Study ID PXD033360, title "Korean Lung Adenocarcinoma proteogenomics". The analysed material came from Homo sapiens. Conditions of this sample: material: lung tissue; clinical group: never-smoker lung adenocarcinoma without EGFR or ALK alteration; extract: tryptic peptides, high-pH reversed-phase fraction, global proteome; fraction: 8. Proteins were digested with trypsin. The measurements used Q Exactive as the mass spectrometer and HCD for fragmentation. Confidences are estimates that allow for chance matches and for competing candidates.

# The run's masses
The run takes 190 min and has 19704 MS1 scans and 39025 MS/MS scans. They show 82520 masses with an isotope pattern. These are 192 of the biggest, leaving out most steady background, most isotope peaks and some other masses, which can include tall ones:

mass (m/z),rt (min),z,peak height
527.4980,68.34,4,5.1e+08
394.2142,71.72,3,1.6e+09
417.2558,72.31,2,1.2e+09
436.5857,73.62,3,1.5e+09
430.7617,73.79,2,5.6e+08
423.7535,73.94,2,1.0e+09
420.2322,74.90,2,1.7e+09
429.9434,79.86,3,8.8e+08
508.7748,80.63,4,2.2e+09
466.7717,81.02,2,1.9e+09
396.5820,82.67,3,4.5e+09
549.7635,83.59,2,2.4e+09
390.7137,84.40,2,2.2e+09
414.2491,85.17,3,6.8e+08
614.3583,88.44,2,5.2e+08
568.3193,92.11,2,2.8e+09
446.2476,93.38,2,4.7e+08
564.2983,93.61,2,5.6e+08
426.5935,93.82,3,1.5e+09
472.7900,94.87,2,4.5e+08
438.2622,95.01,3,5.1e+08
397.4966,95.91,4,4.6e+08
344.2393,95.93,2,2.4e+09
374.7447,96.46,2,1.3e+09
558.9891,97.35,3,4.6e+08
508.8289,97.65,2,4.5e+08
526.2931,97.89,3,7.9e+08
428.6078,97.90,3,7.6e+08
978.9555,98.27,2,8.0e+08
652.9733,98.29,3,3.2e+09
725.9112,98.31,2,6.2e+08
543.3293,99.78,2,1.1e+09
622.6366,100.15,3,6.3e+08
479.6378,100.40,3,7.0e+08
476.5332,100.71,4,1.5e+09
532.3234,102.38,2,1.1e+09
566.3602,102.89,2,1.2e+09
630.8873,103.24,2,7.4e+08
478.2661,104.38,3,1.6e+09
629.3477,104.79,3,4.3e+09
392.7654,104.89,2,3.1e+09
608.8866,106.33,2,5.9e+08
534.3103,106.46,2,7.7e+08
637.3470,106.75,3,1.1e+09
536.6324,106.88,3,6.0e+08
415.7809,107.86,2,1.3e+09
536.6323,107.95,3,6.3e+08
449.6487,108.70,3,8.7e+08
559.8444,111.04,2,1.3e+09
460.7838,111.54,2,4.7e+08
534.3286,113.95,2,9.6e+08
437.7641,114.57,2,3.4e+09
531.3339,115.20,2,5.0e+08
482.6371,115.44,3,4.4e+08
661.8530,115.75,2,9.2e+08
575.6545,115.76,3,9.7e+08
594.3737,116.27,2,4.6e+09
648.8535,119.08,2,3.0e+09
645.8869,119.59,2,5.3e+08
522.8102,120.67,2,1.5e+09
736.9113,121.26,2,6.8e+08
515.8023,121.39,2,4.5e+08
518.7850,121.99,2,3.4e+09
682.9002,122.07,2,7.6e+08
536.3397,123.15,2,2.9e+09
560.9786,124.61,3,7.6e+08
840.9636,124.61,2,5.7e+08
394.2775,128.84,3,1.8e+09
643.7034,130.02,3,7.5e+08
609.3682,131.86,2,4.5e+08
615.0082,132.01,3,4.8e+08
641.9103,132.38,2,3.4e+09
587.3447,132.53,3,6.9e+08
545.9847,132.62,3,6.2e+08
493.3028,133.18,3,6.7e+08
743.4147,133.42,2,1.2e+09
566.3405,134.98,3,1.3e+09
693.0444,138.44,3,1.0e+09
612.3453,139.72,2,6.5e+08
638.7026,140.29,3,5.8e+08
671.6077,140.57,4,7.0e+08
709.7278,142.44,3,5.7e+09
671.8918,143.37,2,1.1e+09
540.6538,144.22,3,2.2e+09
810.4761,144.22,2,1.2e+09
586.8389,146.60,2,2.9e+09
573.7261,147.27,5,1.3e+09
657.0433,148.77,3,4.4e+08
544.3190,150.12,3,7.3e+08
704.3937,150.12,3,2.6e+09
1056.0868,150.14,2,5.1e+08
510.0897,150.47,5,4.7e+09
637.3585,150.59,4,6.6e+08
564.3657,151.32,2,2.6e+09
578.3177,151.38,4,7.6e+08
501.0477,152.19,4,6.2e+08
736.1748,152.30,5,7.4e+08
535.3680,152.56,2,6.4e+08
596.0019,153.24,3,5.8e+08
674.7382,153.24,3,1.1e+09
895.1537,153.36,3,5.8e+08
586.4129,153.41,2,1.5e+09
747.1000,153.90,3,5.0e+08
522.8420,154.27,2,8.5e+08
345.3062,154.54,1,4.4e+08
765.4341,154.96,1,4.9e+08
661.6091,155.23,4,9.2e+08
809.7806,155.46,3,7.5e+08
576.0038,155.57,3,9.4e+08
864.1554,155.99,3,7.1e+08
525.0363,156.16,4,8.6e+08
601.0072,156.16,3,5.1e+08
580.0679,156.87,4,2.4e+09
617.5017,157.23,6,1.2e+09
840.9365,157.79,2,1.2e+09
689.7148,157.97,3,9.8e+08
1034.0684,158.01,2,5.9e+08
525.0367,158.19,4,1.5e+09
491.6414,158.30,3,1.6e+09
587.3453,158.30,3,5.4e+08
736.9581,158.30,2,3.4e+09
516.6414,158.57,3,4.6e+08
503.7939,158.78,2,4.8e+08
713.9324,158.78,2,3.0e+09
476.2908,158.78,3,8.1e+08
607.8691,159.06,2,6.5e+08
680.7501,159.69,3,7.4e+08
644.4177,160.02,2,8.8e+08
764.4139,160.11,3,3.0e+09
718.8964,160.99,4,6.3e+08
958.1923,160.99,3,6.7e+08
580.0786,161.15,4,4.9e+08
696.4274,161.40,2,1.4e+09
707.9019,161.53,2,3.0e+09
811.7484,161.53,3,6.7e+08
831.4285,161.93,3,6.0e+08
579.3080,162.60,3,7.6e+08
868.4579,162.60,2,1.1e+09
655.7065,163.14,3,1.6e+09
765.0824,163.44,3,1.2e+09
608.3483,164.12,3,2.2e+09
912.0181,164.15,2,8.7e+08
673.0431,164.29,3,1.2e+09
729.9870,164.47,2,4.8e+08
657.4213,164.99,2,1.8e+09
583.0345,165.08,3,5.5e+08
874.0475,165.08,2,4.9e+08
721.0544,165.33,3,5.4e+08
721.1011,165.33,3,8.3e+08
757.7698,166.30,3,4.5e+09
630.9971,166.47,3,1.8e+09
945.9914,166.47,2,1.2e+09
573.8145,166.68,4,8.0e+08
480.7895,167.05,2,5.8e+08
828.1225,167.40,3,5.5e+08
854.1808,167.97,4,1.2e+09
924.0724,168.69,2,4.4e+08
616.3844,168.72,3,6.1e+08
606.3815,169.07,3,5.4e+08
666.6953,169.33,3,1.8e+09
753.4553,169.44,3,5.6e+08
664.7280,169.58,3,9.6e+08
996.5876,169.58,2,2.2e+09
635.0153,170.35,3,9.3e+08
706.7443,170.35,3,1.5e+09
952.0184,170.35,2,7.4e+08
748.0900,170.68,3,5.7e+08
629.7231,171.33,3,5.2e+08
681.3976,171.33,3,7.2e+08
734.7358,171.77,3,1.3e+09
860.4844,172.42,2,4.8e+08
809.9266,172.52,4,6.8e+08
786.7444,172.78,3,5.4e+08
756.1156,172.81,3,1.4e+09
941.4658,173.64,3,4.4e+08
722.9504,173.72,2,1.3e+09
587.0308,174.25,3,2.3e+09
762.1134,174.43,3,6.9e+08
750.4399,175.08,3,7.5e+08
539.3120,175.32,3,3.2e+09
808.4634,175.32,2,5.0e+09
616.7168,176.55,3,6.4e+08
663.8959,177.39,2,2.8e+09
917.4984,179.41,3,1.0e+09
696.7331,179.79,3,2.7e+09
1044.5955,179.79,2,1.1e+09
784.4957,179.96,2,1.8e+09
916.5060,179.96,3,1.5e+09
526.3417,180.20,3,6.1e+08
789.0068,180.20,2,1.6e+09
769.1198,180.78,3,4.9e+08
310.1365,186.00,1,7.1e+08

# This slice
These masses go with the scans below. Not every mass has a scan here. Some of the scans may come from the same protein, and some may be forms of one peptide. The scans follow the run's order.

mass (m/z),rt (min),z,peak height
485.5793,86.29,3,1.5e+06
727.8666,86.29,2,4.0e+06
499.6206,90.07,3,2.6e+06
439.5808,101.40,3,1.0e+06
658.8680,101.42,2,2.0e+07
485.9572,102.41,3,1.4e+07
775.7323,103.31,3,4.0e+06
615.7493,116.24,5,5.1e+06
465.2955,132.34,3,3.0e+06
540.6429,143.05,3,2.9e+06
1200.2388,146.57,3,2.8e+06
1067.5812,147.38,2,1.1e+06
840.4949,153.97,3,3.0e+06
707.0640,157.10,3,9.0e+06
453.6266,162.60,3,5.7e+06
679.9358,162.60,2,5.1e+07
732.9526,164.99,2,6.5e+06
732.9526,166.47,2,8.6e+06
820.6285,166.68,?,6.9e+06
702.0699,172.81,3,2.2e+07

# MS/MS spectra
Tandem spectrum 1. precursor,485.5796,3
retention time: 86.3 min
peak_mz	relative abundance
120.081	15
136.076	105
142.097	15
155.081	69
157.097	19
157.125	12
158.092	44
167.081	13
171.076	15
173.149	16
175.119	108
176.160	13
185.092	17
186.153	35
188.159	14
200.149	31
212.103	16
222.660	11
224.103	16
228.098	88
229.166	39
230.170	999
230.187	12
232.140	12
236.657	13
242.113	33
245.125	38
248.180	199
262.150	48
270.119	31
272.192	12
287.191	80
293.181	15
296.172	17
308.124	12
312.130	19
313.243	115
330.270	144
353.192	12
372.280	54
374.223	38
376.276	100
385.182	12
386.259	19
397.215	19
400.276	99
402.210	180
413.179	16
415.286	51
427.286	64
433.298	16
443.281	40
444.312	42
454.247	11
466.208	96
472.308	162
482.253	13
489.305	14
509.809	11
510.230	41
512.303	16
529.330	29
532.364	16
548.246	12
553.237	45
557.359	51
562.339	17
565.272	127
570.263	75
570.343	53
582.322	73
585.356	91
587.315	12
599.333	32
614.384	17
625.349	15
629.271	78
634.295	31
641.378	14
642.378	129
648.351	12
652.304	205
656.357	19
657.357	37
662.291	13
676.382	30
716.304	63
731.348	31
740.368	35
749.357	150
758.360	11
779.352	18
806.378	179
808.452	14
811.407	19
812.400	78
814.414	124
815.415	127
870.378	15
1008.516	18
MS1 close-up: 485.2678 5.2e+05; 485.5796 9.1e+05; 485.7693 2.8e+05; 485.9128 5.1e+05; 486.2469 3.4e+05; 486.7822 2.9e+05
What it could be:
  [Acetyl]-ANK[TMT6plex]GPSYGM[Oxidation]SR (very high)
Protein: Transgelin (TAGLN, Q01995)
Ions assigned: y1 175.119, y2 262.150, y4 466.208, y5 629.271, y6 716.304, y8 870.378, b2 228.098, b3 585.356, b3^2 293.181, b4 642.378, y1-17 158.092, y2-17 245.125, y4-64 402.210, y5-64 565.272, y6-64 652.304, y7-64 749.357, y8-64 806.378, b4-17 625.349, b6-18 808.452, a3 557.359, a4 614.384, immonium Y 136.076, whole tag 230.170

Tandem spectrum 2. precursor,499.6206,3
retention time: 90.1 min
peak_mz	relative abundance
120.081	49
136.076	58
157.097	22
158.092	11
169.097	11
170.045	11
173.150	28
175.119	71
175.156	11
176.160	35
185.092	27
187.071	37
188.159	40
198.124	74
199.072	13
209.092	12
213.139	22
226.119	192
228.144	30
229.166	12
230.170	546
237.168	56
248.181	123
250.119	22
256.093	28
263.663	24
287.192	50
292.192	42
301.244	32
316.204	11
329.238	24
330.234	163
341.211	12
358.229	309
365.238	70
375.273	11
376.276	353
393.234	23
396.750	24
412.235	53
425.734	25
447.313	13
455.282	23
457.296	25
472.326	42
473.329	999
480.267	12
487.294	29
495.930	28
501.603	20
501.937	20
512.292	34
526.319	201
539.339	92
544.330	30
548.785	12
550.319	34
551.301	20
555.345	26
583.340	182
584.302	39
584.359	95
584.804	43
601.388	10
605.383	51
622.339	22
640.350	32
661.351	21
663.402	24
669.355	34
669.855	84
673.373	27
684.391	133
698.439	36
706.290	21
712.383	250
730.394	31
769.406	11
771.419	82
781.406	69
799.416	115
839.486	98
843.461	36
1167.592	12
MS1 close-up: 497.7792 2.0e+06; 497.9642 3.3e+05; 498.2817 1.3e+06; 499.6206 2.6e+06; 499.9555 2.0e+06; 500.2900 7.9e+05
What it could be:
  [TMT6plex]-GAPAGESPQPK[TMT6plex] (very high)
Protein: Protein Niban 2 (NIBAN2, Q96TA1)
Ions assigned: y1 376.276, y2 473.329, y2^2 237.168, y3 601.388, y4 698.439, b1 287.192, b2 358.229, b3 455.282, b4 526.319, b5 583.340, b6 712.383, b7 799.416, y3-17 584.359, y4-17^2 341.211, b7-18 781.406, a2 330.234, a5 555.345, a6 684.391, a7 771.419, internal SP-28 157.097, internal AP 169.097, internal SP 185.092, internal GE 187.071, internal PQ-28 198.124, internal PQ 226.119, whole tag 230.170

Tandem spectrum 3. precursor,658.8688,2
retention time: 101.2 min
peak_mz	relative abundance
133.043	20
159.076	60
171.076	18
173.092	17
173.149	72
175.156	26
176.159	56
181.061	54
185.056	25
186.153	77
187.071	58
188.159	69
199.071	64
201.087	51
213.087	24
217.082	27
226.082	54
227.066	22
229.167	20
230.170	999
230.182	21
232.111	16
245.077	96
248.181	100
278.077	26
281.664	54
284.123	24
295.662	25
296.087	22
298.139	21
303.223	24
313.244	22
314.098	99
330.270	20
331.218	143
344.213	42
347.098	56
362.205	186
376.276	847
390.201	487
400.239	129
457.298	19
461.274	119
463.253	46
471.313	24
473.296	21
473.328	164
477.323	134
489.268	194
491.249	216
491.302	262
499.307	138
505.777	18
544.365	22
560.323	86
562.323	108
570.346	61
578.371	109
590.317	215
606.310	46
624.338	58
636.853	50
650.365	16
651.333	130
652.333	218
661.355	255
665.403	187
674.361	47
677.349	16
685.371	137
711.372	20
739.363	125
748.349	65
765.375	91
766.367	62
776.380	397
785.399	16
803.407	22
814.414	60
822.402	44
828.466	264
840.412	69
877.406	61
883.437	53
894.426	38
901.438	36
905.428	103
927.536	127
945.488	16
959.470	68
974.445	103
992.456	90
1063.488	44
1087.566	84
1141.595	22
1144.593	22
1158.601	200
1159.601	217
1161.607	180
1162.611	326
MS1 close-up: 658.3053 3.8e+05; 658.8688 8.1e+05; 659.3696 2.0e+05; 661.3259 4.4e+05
What it could be:
  [TMT6plex]-C[Carbamidomethyl]VYSTTK[TMT6plex] (very high)
Protein: Dehydrogenase/reductase SDR family member 6 (BDH2, Q9BUT1)
Ions assigned: y1 376.276, y2 477.323, y3 578.371, y4 665.403, y5 828.466, y6 927.536, b1 390.201, b2 489.268, b3 652.333, b4 739.363, b5 840.412, b5-18 822.402, a1 362.205, a2 461.274, a3 624.338, a4 711.372, immonium C(cam) 133.043, whole tag 230.170

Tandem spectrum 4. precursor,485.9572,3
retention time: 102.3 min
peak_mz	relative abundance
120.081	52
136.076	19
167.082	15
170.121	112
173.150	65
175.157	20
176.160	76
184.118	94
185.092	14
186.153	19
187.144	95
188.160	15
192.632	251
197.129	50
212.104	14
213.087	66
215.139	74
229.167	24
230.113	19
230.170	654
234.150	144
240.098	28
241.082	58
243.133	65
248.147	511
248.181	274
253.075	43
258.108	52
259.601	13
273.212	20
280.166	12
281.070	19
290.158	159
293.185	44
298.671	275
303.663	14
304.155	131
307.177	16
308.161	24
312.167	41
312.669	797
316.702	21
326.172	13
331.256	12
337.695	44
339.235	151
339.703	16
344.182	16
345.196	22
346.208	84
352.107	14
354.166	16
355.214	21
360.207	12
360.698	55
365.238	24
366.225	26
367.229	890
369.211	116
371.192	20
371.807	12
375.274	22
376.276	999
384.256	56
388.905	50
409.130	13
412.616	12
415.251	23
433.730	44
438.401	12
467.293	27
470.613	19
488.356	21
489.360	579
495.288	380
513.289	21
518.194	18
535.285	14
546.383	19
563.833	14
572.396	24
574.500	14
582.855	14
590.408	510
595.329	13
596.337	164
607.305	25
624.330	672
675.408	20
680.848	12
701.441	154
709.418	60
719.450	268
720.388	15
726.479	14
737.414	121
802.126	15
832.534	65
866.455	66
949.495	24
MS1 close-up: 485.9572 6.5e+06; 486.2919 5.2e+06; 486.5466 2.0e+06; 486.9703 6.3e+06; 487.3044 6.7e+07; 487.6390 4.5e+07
What it could be:
  [TMT6plex]-HQELETLK[TMT6plex] (very high)
Protein: Vacuolar protein sorting-associated protein 16 homolog (VPS16, Q9H269)
Ions assigned: y1 376.276, y2 489.360, y3 590.408, y4 719.450, y5 832.534, b1 367.229, b1^2 184.118, b2 495.288, b2^2 248.147, b3 624.330, b3^2 312.669, b4 737.414, b4^2 369.211, b5 866.455, b5^2 433.730, y3-18 572.396, y4-18 701.441, b3-17 607.305, b3-18^2 303.663, b3-17^2 304.155, b4-17 720.388, b4-18^2 360.207, b4-17^2 360.698, b6-18 949.495, a1 339.235, a2 467.293, a3 596.337, a4 709.418, internal TL-28 187.144, internal TL-18 197.129, internal TL 215.139, internal QE-28 230.113, internal QE-18 240.098, internal EL 243.133, internal QE 258.108, internal LET-18 326.172, internal LET 344.182, internal QEL 371.192, whole tag 230.170

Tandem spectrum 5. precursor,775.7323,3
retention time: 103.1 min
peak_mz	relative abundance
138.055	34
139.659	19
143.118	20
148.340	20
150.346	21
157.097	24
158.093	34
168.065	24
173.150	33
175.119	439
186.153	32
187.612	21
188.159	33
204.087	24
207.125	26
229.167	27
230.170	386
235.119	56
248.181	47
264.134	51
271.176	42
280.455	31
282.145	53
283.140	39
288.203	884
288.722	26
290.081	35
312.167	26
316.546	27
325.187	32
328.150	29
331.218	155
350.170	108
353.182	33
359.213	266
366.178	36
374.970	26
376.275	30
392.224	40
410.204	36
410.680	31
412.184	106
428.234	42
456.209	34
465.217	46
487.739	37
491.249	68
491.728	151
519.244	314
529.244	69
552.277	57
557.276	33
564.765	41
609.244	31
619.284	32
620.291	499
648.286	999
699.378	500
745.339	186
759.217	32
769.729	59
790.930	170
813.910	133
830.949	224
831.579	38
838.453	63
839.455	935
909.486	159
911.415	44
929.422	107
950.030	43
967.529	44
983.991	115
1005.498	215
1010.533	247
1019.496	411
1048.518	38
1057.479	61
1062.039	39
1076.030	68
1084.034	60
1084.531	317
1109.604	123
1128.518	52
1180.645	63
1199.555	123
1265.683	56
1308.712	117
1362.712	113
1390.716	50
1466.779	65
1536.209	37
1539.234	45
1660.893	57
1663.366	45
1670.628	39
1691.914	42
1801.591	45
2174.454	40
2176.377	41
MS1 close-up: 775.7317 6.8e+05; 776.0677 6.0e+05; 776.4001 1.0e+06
What it could be:
  [TMT6plex]-EC[Carbamidomethyl]EPPSAGAAVTARPGQEIR (very high)
Protein: Endoplasmic reticulum junction formation protein lunapark (LNPK, Q9C0E8)
Ions assigned: y1 175.119, y2 288.203, y6 699.378, y16^2 790.930, y17^2 839.455, y19^2 983.991, b1 359.213, b2 519.244, b3 648.286, b4 745.339, b6 929.422, b8 1057.479, b9 1128.518, b10 1199.555, b14^2 813.910, b18^2 1019.496, b19^2 1076.030, y1-17 158.093, y2-17 271.176, y7-17 838.453, y8-17 909.486, y9-17 1010.533, y10-17 1109.604, y11-17 1180.645, y13-17 1308.712, y15-17 1466.779, y17-17^2 830.949, b6-18 911.415, a1 331.218, a2 491.249, a3 620.291, parent-18^3 769.729, internal PPS-18 264.134, internal PPS 282.145, internal PGQ 283.140, internal C[Carbamidomethyl]E 290.081, internal PPSA 353.182, internal PPSAG 410.204, internal PGQE 412.184, whole tag 230.170

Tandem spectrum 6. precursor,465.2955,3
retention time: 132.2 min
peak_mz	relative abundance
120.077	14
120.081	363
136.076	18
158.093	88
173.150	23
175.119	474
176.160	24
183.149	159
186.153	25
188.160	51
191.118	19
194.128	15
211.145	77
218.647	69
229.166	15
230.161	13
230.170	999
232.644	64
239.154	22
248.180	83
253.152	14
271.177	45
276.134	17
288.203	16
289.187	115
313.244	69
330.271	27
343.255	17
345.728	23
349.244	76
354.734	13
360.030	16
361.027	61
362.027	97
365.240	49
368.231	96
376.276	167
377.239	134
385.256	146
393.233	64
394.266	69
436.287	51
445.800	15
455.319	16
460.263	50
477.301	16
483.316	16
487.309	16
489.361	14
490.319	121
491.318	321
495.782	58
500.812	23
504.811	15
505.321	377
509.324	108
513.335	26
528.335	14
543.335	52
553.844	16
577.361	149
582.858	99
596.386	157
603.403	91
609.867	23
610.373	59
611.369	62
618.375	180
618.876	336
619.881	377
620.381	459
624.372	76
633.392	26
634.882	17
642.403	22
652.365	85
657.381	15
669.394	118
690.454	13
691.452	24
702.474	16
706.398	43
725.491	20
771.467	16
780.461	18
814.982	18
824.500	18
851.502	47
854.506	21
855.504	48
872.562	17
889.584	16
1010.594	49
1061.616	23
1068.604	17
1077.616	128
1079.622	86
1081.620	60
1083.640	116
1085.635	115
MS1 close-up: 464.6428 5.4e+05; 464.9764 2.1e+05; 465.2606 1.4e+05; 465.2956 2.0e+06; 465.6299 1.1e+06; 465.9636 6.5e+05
What it could be:
  [TMT6plex]-FQFK[TMT6plex]PIR (very high)
Protein: RNA demethylase ALKBH5 (ALKBH5, Q6P6C2)
Ions assigned: y1 175.119, y2 288.203, y3 385.256, y5 889.584, y6^2 509.324, b1 377.239, b3 652.365, b4^2 505.321, b5^2 553.844, y1-17 158.093, y2-17 271.177, y3-17 368.231, y4-17 725.491, y5-17 872.562, y6-17^2 500.812, a1 349.244, a2 477.301, a3 624.372, internal QFK[TMT6plex] 633.392, immonium F 120.081, whole tag 230.170

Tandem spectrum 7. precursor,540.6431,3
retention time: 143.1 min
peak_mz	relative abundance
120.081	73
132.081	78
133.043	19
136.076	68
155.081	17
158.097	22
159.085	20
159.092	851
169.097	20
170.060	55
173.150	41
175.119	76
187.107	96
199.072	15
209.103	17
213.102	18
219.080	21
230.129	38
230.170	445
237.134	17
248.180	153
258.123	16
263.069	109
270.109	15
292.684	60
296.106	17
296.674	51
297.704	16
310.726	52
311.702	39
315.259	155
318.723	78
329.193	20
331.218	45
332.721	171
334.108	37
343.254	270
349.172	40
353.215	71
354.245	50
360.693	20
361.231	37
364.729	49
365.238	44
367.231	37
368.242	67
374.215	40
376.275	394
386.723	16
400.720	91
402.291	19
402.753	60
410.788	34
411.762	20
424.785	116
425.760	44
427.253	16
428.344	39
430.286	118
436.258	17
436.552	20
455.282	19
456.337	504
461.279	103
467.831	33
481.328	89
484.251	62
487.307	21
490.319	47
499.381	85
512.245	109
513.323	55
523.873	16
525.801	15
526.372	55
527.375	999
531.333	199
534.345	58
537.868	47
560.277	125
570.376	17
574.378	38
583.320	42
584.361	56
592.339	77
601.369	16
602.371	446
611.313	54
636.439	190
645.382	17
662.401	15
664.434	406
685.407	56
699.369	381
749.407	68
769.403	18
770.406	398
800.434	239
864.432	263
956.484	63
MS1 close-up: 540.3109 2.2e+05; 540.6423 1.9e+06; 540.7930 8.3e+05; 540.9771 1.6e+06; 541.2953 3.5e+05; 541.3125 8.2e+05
What it could be:
  [TMT6plex]-ILAHWAC[Carbamidomethyl]YK[TMT6plex] (very high)
Protein: Vacuolar protein sorting-associated protein 16 homolog (VPS16, Q9H269)
Ions assigned: y1 376.275, y3 699.369, y4 770.406, y5 956.484, b1 343.254, b2 456.337, b3 527.375, b4 664.434, b4^2 332.721, b5^2 425.760, b6^2 461.279, a1 315.259, a2 428.344, a3 499.381, a4 636.439, internal AH 209.103, internal WA-28 230.129, internal WA 258.123, immonium C(cam) 133.043, immonium Y 136.076, immonium W 159.092, whole tag 230.170

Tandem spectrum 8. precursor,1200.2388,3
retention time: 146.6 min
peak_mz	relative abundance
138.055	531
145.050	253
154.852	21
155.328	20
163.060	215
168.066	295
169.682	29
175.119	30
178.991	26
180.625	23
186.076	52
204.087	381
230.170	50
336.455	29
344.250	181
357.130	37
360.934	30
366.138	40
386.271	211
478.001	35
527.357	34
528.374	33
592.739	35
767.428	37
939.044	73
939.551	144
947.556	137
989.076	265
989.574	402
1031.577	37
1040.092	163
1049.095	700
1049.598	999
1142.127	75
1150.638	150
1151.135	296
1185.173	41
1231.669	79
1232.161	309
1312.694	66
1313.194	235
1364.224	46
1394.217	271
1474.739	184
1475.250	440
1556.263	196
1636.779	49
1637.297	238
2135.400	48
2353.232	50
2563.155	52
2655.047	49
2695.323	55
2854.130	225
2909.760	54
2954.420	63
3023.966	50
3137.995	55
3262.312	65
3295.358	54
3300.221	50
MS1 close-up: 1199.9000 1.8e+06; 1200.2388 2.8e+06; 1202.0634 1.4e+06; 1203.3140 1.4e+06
What it could be: unknown

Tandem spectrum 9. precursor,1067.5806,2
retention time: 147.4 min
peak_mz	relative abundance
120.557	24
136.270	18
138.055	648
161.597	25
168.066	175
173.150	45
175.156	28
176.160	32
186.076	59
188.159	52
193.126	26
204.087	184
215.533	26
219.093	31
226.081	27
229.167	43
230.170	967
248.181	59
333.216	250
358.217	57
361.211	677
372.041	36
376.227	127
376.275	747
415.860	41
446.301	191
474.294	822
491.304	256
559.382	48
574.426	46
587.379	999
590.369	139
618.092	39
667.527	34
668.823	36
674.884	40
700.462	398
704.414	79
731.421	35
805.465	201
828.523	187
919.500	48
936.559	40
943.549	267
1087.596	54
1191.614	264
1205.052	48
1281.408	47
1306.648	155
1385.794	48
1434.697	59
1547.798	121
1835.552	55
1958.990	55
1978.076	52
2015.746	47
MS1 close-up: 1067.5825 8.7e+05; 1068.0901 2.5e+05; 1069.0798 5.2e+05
What it could be:
  [TMT6plex]-MILIQDGSQNTNVDK[TMT6plex] (very high)
Protein: Far upstream element-binding protein 2 (KHSRP, Q92945)
Ions assigned: y1 376.275, y2 491.304, y3 590.369, y4 704.414, y5 805.465, y6 919.500, y9 1191.614, y10 1306.648, y11 1434.697, y12 1547.798, b1 361.211, b2 474.294, b3 587.379, b4 700.462, b5 828.523, b6 943.549, b8 1087.596, a1 333.216, a2 446.301, a3 559.382, whole tag 230.170

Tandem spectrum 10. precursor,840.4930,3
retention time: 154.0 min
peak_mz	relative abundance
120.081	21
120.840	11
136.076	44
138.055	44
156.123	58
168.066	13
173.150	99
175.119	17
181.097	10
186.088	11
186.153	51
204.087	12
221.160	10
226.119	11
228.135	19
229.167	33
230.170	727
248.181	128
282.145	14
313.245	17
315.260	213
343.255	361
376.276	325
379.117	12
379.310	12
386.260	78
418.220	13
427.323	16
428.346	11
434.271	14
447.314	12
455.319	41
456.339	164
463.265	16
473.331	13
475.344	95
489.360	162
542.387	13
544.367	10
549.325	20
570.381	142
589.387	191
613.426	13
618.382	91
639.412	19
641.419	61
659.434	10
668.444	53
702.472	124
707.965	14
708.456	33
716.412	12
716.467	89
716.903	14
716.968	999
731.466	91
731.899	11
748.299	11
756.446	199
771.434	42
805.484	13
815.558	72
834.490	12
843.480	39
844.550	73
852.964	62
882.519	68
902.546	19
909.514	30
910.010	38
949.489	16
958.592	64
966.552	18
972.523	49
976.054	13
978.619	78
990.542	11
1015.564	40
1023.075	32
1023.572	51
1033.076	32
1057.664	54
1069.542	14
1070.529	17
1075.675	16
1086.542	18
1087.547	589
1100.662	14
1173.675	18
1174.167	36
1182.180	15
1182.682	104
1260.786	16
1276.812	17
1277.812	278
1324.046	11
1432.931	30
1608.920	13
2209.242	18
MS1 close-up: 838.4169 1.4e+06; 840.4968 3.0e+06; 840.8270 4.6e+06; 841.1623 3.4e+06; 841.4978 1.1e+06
What it could be:
  [TMT6plex]-IINADSEDPK[TMT6plex]YIINVK[TMT6plex] (very high)
Protein: 26S proteasome regulatory subunit 7 (PSMC2, P35998)
Ions assigned: y1 376.276, y2 475.344, y3 589.387, y4 702.472, y5 815.558, y6 978.619, y7^2 668.444, y8 1432.931, y8^2 716.968, y11^2 882.519, b1 343.255, b2 456.339, b3 570.381, b4 641.419, b5 756.446, b6 843.480, b7 972.523, b8 1087.547, b10^2 771.434, b11^2 852.964, b12^2 909.514, b14^2 1023.075, y8-17^2 708.456, y13-18^2 966.552, y14-18^2 1023.572, b8-18 1069.542, b8-17 1070.529, a1 315.260, a2 428.346, a3 542.387, a4 613.426, parent-18^3 834.490, internal NA 186.088, internal IN 228.135, internal PK[TMT6plex]-28 427.323, internal PK[TMT6plex] 455.319, internal PK[TMT6plex]Y 618.382, internal PK[TMT6plex]YI 731.466, internal PK[TMT6plex]YII 844.550, internal PK[TMT6plex]YIIN 958.592, immonium Y 136.076, whole tag 230.170, b12^2+i 910.010

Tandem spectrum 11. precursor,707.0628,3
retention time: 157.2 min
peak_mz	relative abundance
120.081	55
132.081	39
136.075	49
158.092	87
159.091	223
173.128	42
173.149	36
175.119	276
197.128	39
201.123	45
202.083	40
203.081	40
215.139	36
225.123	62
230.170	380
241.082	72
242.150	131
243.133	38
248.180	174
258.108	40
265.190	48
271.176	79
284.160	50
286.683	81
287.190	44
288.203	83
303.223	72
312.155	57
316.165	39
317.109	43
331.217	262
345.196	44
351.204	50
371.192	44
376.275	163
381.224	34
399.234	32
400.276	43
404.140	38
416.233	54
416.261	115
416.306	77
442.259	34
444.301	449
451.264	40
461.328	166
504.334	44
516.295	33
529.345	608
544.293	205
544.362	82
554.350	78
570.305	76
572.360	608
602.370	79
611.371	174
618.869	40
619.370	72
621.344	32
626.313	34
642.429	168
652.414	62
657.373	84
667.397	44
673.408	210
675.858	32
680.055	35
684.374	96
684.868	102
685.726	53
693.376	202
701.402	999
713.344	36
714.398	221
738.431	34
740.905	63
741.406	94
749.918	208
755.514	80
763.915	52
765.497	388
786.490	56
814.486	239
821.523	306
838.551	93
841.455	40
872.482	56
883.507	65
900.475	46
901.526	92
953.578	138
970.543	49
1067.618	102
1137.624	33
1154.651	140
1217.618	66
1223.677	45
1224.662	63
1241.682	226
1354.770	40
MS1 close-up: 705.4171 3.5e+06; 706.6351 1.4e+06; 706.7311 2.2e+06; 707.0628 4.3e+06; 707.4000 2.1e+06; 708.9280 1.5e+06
What it could be:
  [TMT6plex]-TLQELSSNDM[Oxidation]LLLQLR (high)
Protein: ARL14 effector protein (ARL14EP, Q8N8R7)
Ions assigned: y1 175.119, y2 288.203, y3 416.261, y4 529.345, y5 642.429, y6 755.514, b1 331.217, b2 444.301, b3 572.360, b4 701.402, b5 814.486, b6 901.526, b9 1217.618, y1-17 158.092, y2-17 271.176, y3-17 399.234, y7-64 838.551, y8-64 953.578, y9-64 1067.618, y10-64 1154.651, y11-64 1241.682, y12-64 1354.770, b3-18 554.350, b4-17 684.374, b6-18 883.507, b7-18 970.543, a1 303.223, a2 416.306, a3 544.362, a4 673.408, a5 786.490, parent-64^3 685.726, internal LS-28 173.128, internal LS 201.123, internal SN 202.083, internal EL-28 215.139, internal EL-18 225.123, internal LQ 242.150, internal EL 243.133, internal QE 258.108, internal SND 317.109, internal LQE 371.192, internal SSND 404.140, whole tag 230.170

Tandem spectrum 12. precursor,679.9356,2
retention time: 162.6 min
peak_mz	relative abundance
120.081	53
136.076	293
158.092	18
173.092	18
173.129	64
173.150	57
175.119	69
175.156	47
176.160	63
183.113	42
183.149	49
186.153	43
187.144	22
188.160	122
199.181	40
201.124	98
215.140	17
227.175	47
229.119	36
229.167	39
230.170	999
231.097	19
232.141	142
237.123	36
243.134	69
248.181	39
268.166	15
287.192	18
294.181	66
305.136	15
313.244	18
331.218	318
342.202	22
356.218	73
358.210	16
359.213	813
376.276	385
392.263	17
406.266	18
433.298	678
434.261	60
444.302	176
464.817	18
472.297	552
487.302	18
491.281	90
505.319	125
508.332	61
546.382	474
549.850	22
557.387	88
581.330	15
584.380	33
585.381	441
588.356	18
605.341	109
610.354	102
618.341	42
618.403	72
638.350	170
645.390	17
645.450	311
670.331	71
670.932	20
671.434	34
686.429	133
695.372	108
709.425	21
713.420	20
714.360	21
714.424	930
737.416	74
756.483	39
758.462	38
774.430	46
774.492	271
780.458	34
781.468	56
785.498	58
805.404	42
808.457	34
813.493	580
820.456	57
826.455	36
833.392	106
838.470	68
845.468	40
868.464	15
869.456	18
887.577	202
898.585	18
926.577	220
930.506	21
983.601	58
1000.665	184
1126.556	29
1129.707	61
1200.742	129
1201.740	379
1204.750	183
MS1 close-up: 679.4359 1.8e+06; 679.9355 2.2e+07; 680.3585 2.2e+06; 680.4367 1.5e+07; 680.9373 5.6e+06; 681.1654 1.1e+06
What it could be:
  [TMT6plex]-ELLEVIGK[TMT6plex] (very high)
Protein: Ankyrin repeat and MYND domain-containing protein 2 (ANKMY2, Q8IV38)
Ions assigned: y1 376.276, y2 433.298, y3 546.382, y4 645.450, y5 774.492, y6 887.577, y7 1000.665, b1 359.213, b2 472.297, b3 585.381, b4 714.424, b5 813.493, b6 926.577, b7 983.601, y5-18 756.483, a1 331.218, a2 444.302, a3 557.387, a4 686.429, a5 785.498, a6 898.585, parent-18^2 670.932, internal LL-28 199.181, internal EV-28 201.124, internal LE-28 215.140, internal LL 227.175, internal EV 229.119, internal LE 243.134, internal LEV 342.202, internal LLE 356.218, whole tag 230.170

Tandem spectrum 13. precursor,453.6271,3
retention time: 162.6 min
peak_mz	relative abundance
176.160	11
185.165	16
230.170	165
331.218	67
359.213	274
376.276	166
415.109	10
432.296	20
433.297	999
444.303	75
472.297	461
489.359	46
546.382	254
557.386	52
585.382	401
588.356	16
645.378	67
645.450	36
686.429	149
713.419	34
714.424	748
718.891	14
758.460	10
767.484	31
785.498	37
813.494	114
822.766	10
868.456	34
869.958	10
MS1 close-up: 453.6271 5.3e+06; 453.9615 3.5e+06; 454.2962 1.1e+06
Same neutral mass as scan 12, in a different charge state and at about the same time. Recurring here: scan 12's b2, b3, b4, b5, y1, y2, y3 and y4.
What it could be:
  [TMT6plex]-ELLEVIGK[TMT6plex] (very high)
Protein: Ankyrin repeat and MYND domain-containing protein 2 (ANKMY2, Q8IV38)
Ions assigned: y1 376.276, y2 433.297, y3 546.382, y4 645.450, b1 359.213, b2 472.297, b3 585.382, b4 714.424, b5 813.494, a1 331.218, a2 444.303, a3 557.386, a4 686.429, a5 785.498, whole tag 230.170

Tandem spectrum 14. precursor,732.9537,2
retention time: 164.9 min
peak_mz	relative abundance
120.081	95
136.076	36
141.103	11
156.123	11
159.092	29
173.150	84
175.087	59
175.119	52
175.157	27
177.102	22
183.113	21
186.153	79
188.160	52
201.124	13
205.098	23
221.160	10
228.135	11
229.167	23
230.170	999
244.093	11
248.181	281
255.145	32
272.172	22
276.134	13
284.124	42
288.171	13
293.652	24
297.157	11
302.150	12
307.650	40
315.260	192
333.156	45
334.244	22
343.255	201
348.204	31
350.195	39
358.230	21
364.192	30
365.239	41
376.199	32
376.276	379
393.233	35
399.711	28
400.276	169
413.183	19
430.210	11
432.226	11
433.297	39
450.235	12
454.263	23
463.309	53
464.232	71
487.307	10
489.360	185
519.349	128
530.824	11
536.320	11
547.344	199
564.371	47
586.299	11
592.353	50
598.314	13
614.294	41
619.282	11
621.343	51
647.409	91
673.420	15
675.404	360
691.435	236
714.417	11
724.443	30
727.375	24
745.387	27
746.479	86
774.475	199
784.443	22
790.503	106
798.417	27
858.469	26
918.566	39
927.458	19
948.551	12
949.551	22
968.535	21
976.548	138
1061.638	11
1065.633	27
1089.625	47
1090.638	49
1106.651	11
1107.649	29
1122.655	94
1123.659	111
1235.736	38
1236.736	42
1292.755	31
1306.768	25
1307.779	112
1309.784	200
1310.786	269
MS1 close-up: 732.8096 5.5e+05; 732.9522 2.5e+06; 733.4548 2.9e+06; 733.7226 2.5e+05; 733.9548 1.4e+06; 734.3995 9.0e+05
What it could be:
  [TMT6plex]-LGFQVW[Oxidation]LK[TMT6plex] (high)
Protein: Transgelin (TAGLN, Q01995)
Ions assigned: y1 376.276, y2 489.360, y3 691.435, y4 790.503, y5 918.566, y6 1065.633, y7 1122.655, b1 343.255, b2 400.276, b3 547.344, b4 675.404, b5 774.475, b6 976.548, b7 1089.625, y3-18 673.420, a1 315.260, a3 519.349, a4 647.409, a5 746.479, a6 948.551, a7 1061.638, parent-17^2 724.443, internal GF-28 177.102, internal GF 205.098, internal QV 228.135, internal FQ 276.134, internal VW[Oxidation] 302.150, internal GFQ 333.156, internal QVW[Oxidation] 430.210, internal GFQV 432.226, immonium F 120.081, immonium W 159.092, whole tag 230.170, b7+i 1090.638, y7+i 1123.659

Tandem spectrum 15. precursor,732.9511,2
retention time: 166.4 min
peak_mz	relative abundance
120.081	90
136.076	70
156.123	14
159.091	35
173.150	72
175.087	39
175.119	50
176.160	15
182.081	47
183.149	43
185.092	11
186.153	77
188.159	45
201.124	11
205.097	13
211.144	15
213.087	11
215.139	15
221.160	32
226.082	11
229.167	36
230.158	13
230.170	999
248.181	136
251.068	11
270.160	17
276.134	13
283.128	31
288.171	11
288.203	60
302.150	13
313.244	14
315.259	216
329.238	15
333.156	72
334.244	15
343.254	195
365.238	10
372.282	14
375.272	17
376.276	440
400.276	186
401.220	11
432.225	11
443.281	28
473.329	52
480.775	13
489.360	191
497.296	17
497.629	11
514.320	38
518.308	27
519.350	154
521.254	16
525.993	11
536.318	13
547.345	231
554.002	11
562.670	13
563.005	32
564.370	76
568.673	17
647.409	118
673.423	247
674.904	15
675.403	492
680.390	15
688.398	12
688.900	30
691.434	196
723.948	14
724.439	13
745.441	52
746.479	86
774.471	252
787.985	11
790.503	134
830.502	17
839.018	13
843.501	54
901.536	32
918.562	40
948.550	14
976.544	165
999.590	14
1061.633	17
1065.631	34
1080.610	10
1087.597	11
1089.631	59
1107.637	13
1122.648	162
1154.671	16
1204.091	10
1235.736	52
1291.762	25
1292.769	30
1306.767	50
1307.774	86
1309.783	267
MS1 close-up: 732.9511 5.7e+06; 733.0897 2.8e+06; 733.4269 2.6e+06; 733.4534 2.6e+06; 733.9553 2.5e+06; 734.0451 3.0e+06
Same precursor as scan 14, but 2 min later. The peaks in common include that scan's b7, y1, y2, y3, y4, y5, y6 and y7.
What it could be:
  [TMT6plex]-LGFQVW[Oxidation]LK[TMT6plex] (high)
Protein: Transgelin (TAGLN, Q01995)
Ions assigned: y1 376.276, y2 489.360, y3 691.434, y4 790.503, y5 918.562, y6 1065.631, y7 1122.648, b1 343.254, b2 400.276, b3 547.345, b4 675.403, b5 774.471, b6 976.544, b7 1089.631, y3-18 673.423, y5-17 901.536, a1 315.259, a2 372.282, a3 519.350, a4 647.409, a5 746.479, a6 948.550, a7 1061.633, parent-18^2 723.948, parent-17^2 724.439, internal GF 205.097, internal FQ 276.134, internal VW[Oxidation] 302.150, internal GFQ 333.156, internal GFQV 432.225, immonium F 120.081, immonium W 159.091, whole tag 230.170

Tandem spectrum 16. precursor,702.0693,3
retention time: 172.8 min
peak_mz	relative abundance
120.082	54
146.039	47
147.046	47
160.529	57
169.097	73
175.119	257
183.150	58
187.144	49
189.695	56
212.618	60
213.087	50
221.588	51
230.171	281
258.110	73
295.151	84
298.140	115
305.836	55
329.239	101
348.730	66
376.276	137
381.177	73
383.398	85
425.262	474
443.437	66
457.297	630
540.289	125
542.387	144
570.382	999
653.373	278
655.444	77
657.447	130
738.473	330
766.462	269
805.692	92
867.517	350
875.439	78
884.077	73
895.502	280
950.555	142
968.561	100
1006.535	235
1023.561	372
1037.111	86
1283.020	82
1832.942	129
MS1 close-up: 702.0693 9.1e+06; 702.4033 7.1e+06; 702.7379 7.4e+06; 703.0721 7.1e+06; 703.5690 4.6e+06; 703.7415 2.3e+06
What it could be:
  [TMT6plex]-VQLPAETLQELLDLHR (very high)
Protein: Guanylate-binding protein 3 (GBP3, Q9H0R5)
Ions assigned: y1 175.119, y3 425.262, y4 540.289, y5 653.373, y6 766.462, y7 895.502, y8 1023.561, b1 329.239, b2 457.297, b3 570.382, b5 738.473, b6 867.517, b7 968.561, y2-17 295.151, y8-17 1006.535, b7-18 950.555, a3 542.387, internal PA 169.097, internal QE 258.110, internal PAE 298.140, whole tag 230.171

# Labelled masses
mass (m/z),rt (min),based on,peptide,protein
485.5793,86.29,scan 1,[Acetyl]-ANK[TMT6plex]GPSYGM[Oxidation]SR,TAGLN
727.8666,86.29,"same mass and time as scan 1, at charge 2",[Acetyl]-ANK[TMT6plex]GPSYGM[Oxidation]SR,TAGLN
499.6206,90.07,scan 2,[TMT6plex]-GAPAGESPQPK[TMT6plex],NIBAN2
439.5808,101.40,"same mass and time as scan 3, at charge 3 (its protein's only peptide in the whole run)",[TMT6plex]-C[Carbamidomethyl]VYSTTK[TMT6plex],BDH2 (rests on one peptide)
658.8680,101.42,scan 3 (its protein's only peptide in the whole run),[TMT6plex]-C[Carbamidomethyl]VYSTTK[TMT6plex],BDH2 (rests on one peptide)
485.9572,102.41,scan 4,[TMT6plex]-HQELETLK[TMT6plex],VPS16
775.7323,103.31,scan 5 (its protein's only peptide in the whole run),[TMT6plex]-EC[Carbamidomethyl]EPPSAGAAVTARPGQEIR,LNPK (rests on one peptide)
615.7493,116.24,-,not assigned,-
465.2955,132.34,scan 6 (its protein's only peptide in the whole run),[TMT6plex]-FQFK[TMT6plex]PIR,ALKBH5 (rests on one peptide)
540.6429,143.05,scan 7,[TMT6plex]-ILAHWAC[Carbamidomethyl]YK[TMT6plex],VPS16
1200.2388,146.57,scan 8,not assigned,-
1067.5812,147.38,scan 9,[TMT6plex]-MILIQDGSQNTNVDK[TMT6plex],KHSRP
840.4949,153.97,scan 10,[TMT6plex]-IINADSEDPK[TMT6plex]YIINVK[TMT6plex],PSMC2
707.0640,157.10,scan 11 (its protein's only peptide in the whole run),[TMT6plex]-TLQELSSNDM[Oxidation]LLLQLR,ARL14EP (rests on one peptide)
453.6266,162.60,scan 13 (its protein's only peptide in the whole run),[TMT6plex]-ELLEVIGK[TMT6plex],ANKMY2 (rests on one peptide)
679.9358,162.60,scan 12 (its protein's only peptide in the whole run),[TMT6plex]-ELLEVIGK[TMT6plex],ANKMY2 (rests on one peptide)
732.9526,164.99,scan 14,[TMT6plex]-LGFQVW[Oxidation]LK[TMT6plex],TAGLN
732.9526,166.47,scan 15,[TMT6plex]-LGFQVW[Oxidation]LK[TMT6plex],TAGLN
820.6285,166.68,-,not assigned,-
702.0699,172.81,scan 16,[TMT6plex]-VQLPAETLQELLDLHR,GBP3

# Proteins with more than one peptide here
- Scans 1, 14 and 15: 2 peptides of Transgelin (TAGLN, Q01995). These scans cover residues 2-12 and 50-57 of its 201 residues.
- Scans 4 and 7: 2 peptides of Vacuolar protein sorting-associated protein 16 homolog (VPS16, Q9H269). These scans cover residues 484-492 and 610-617 of its 839 residues.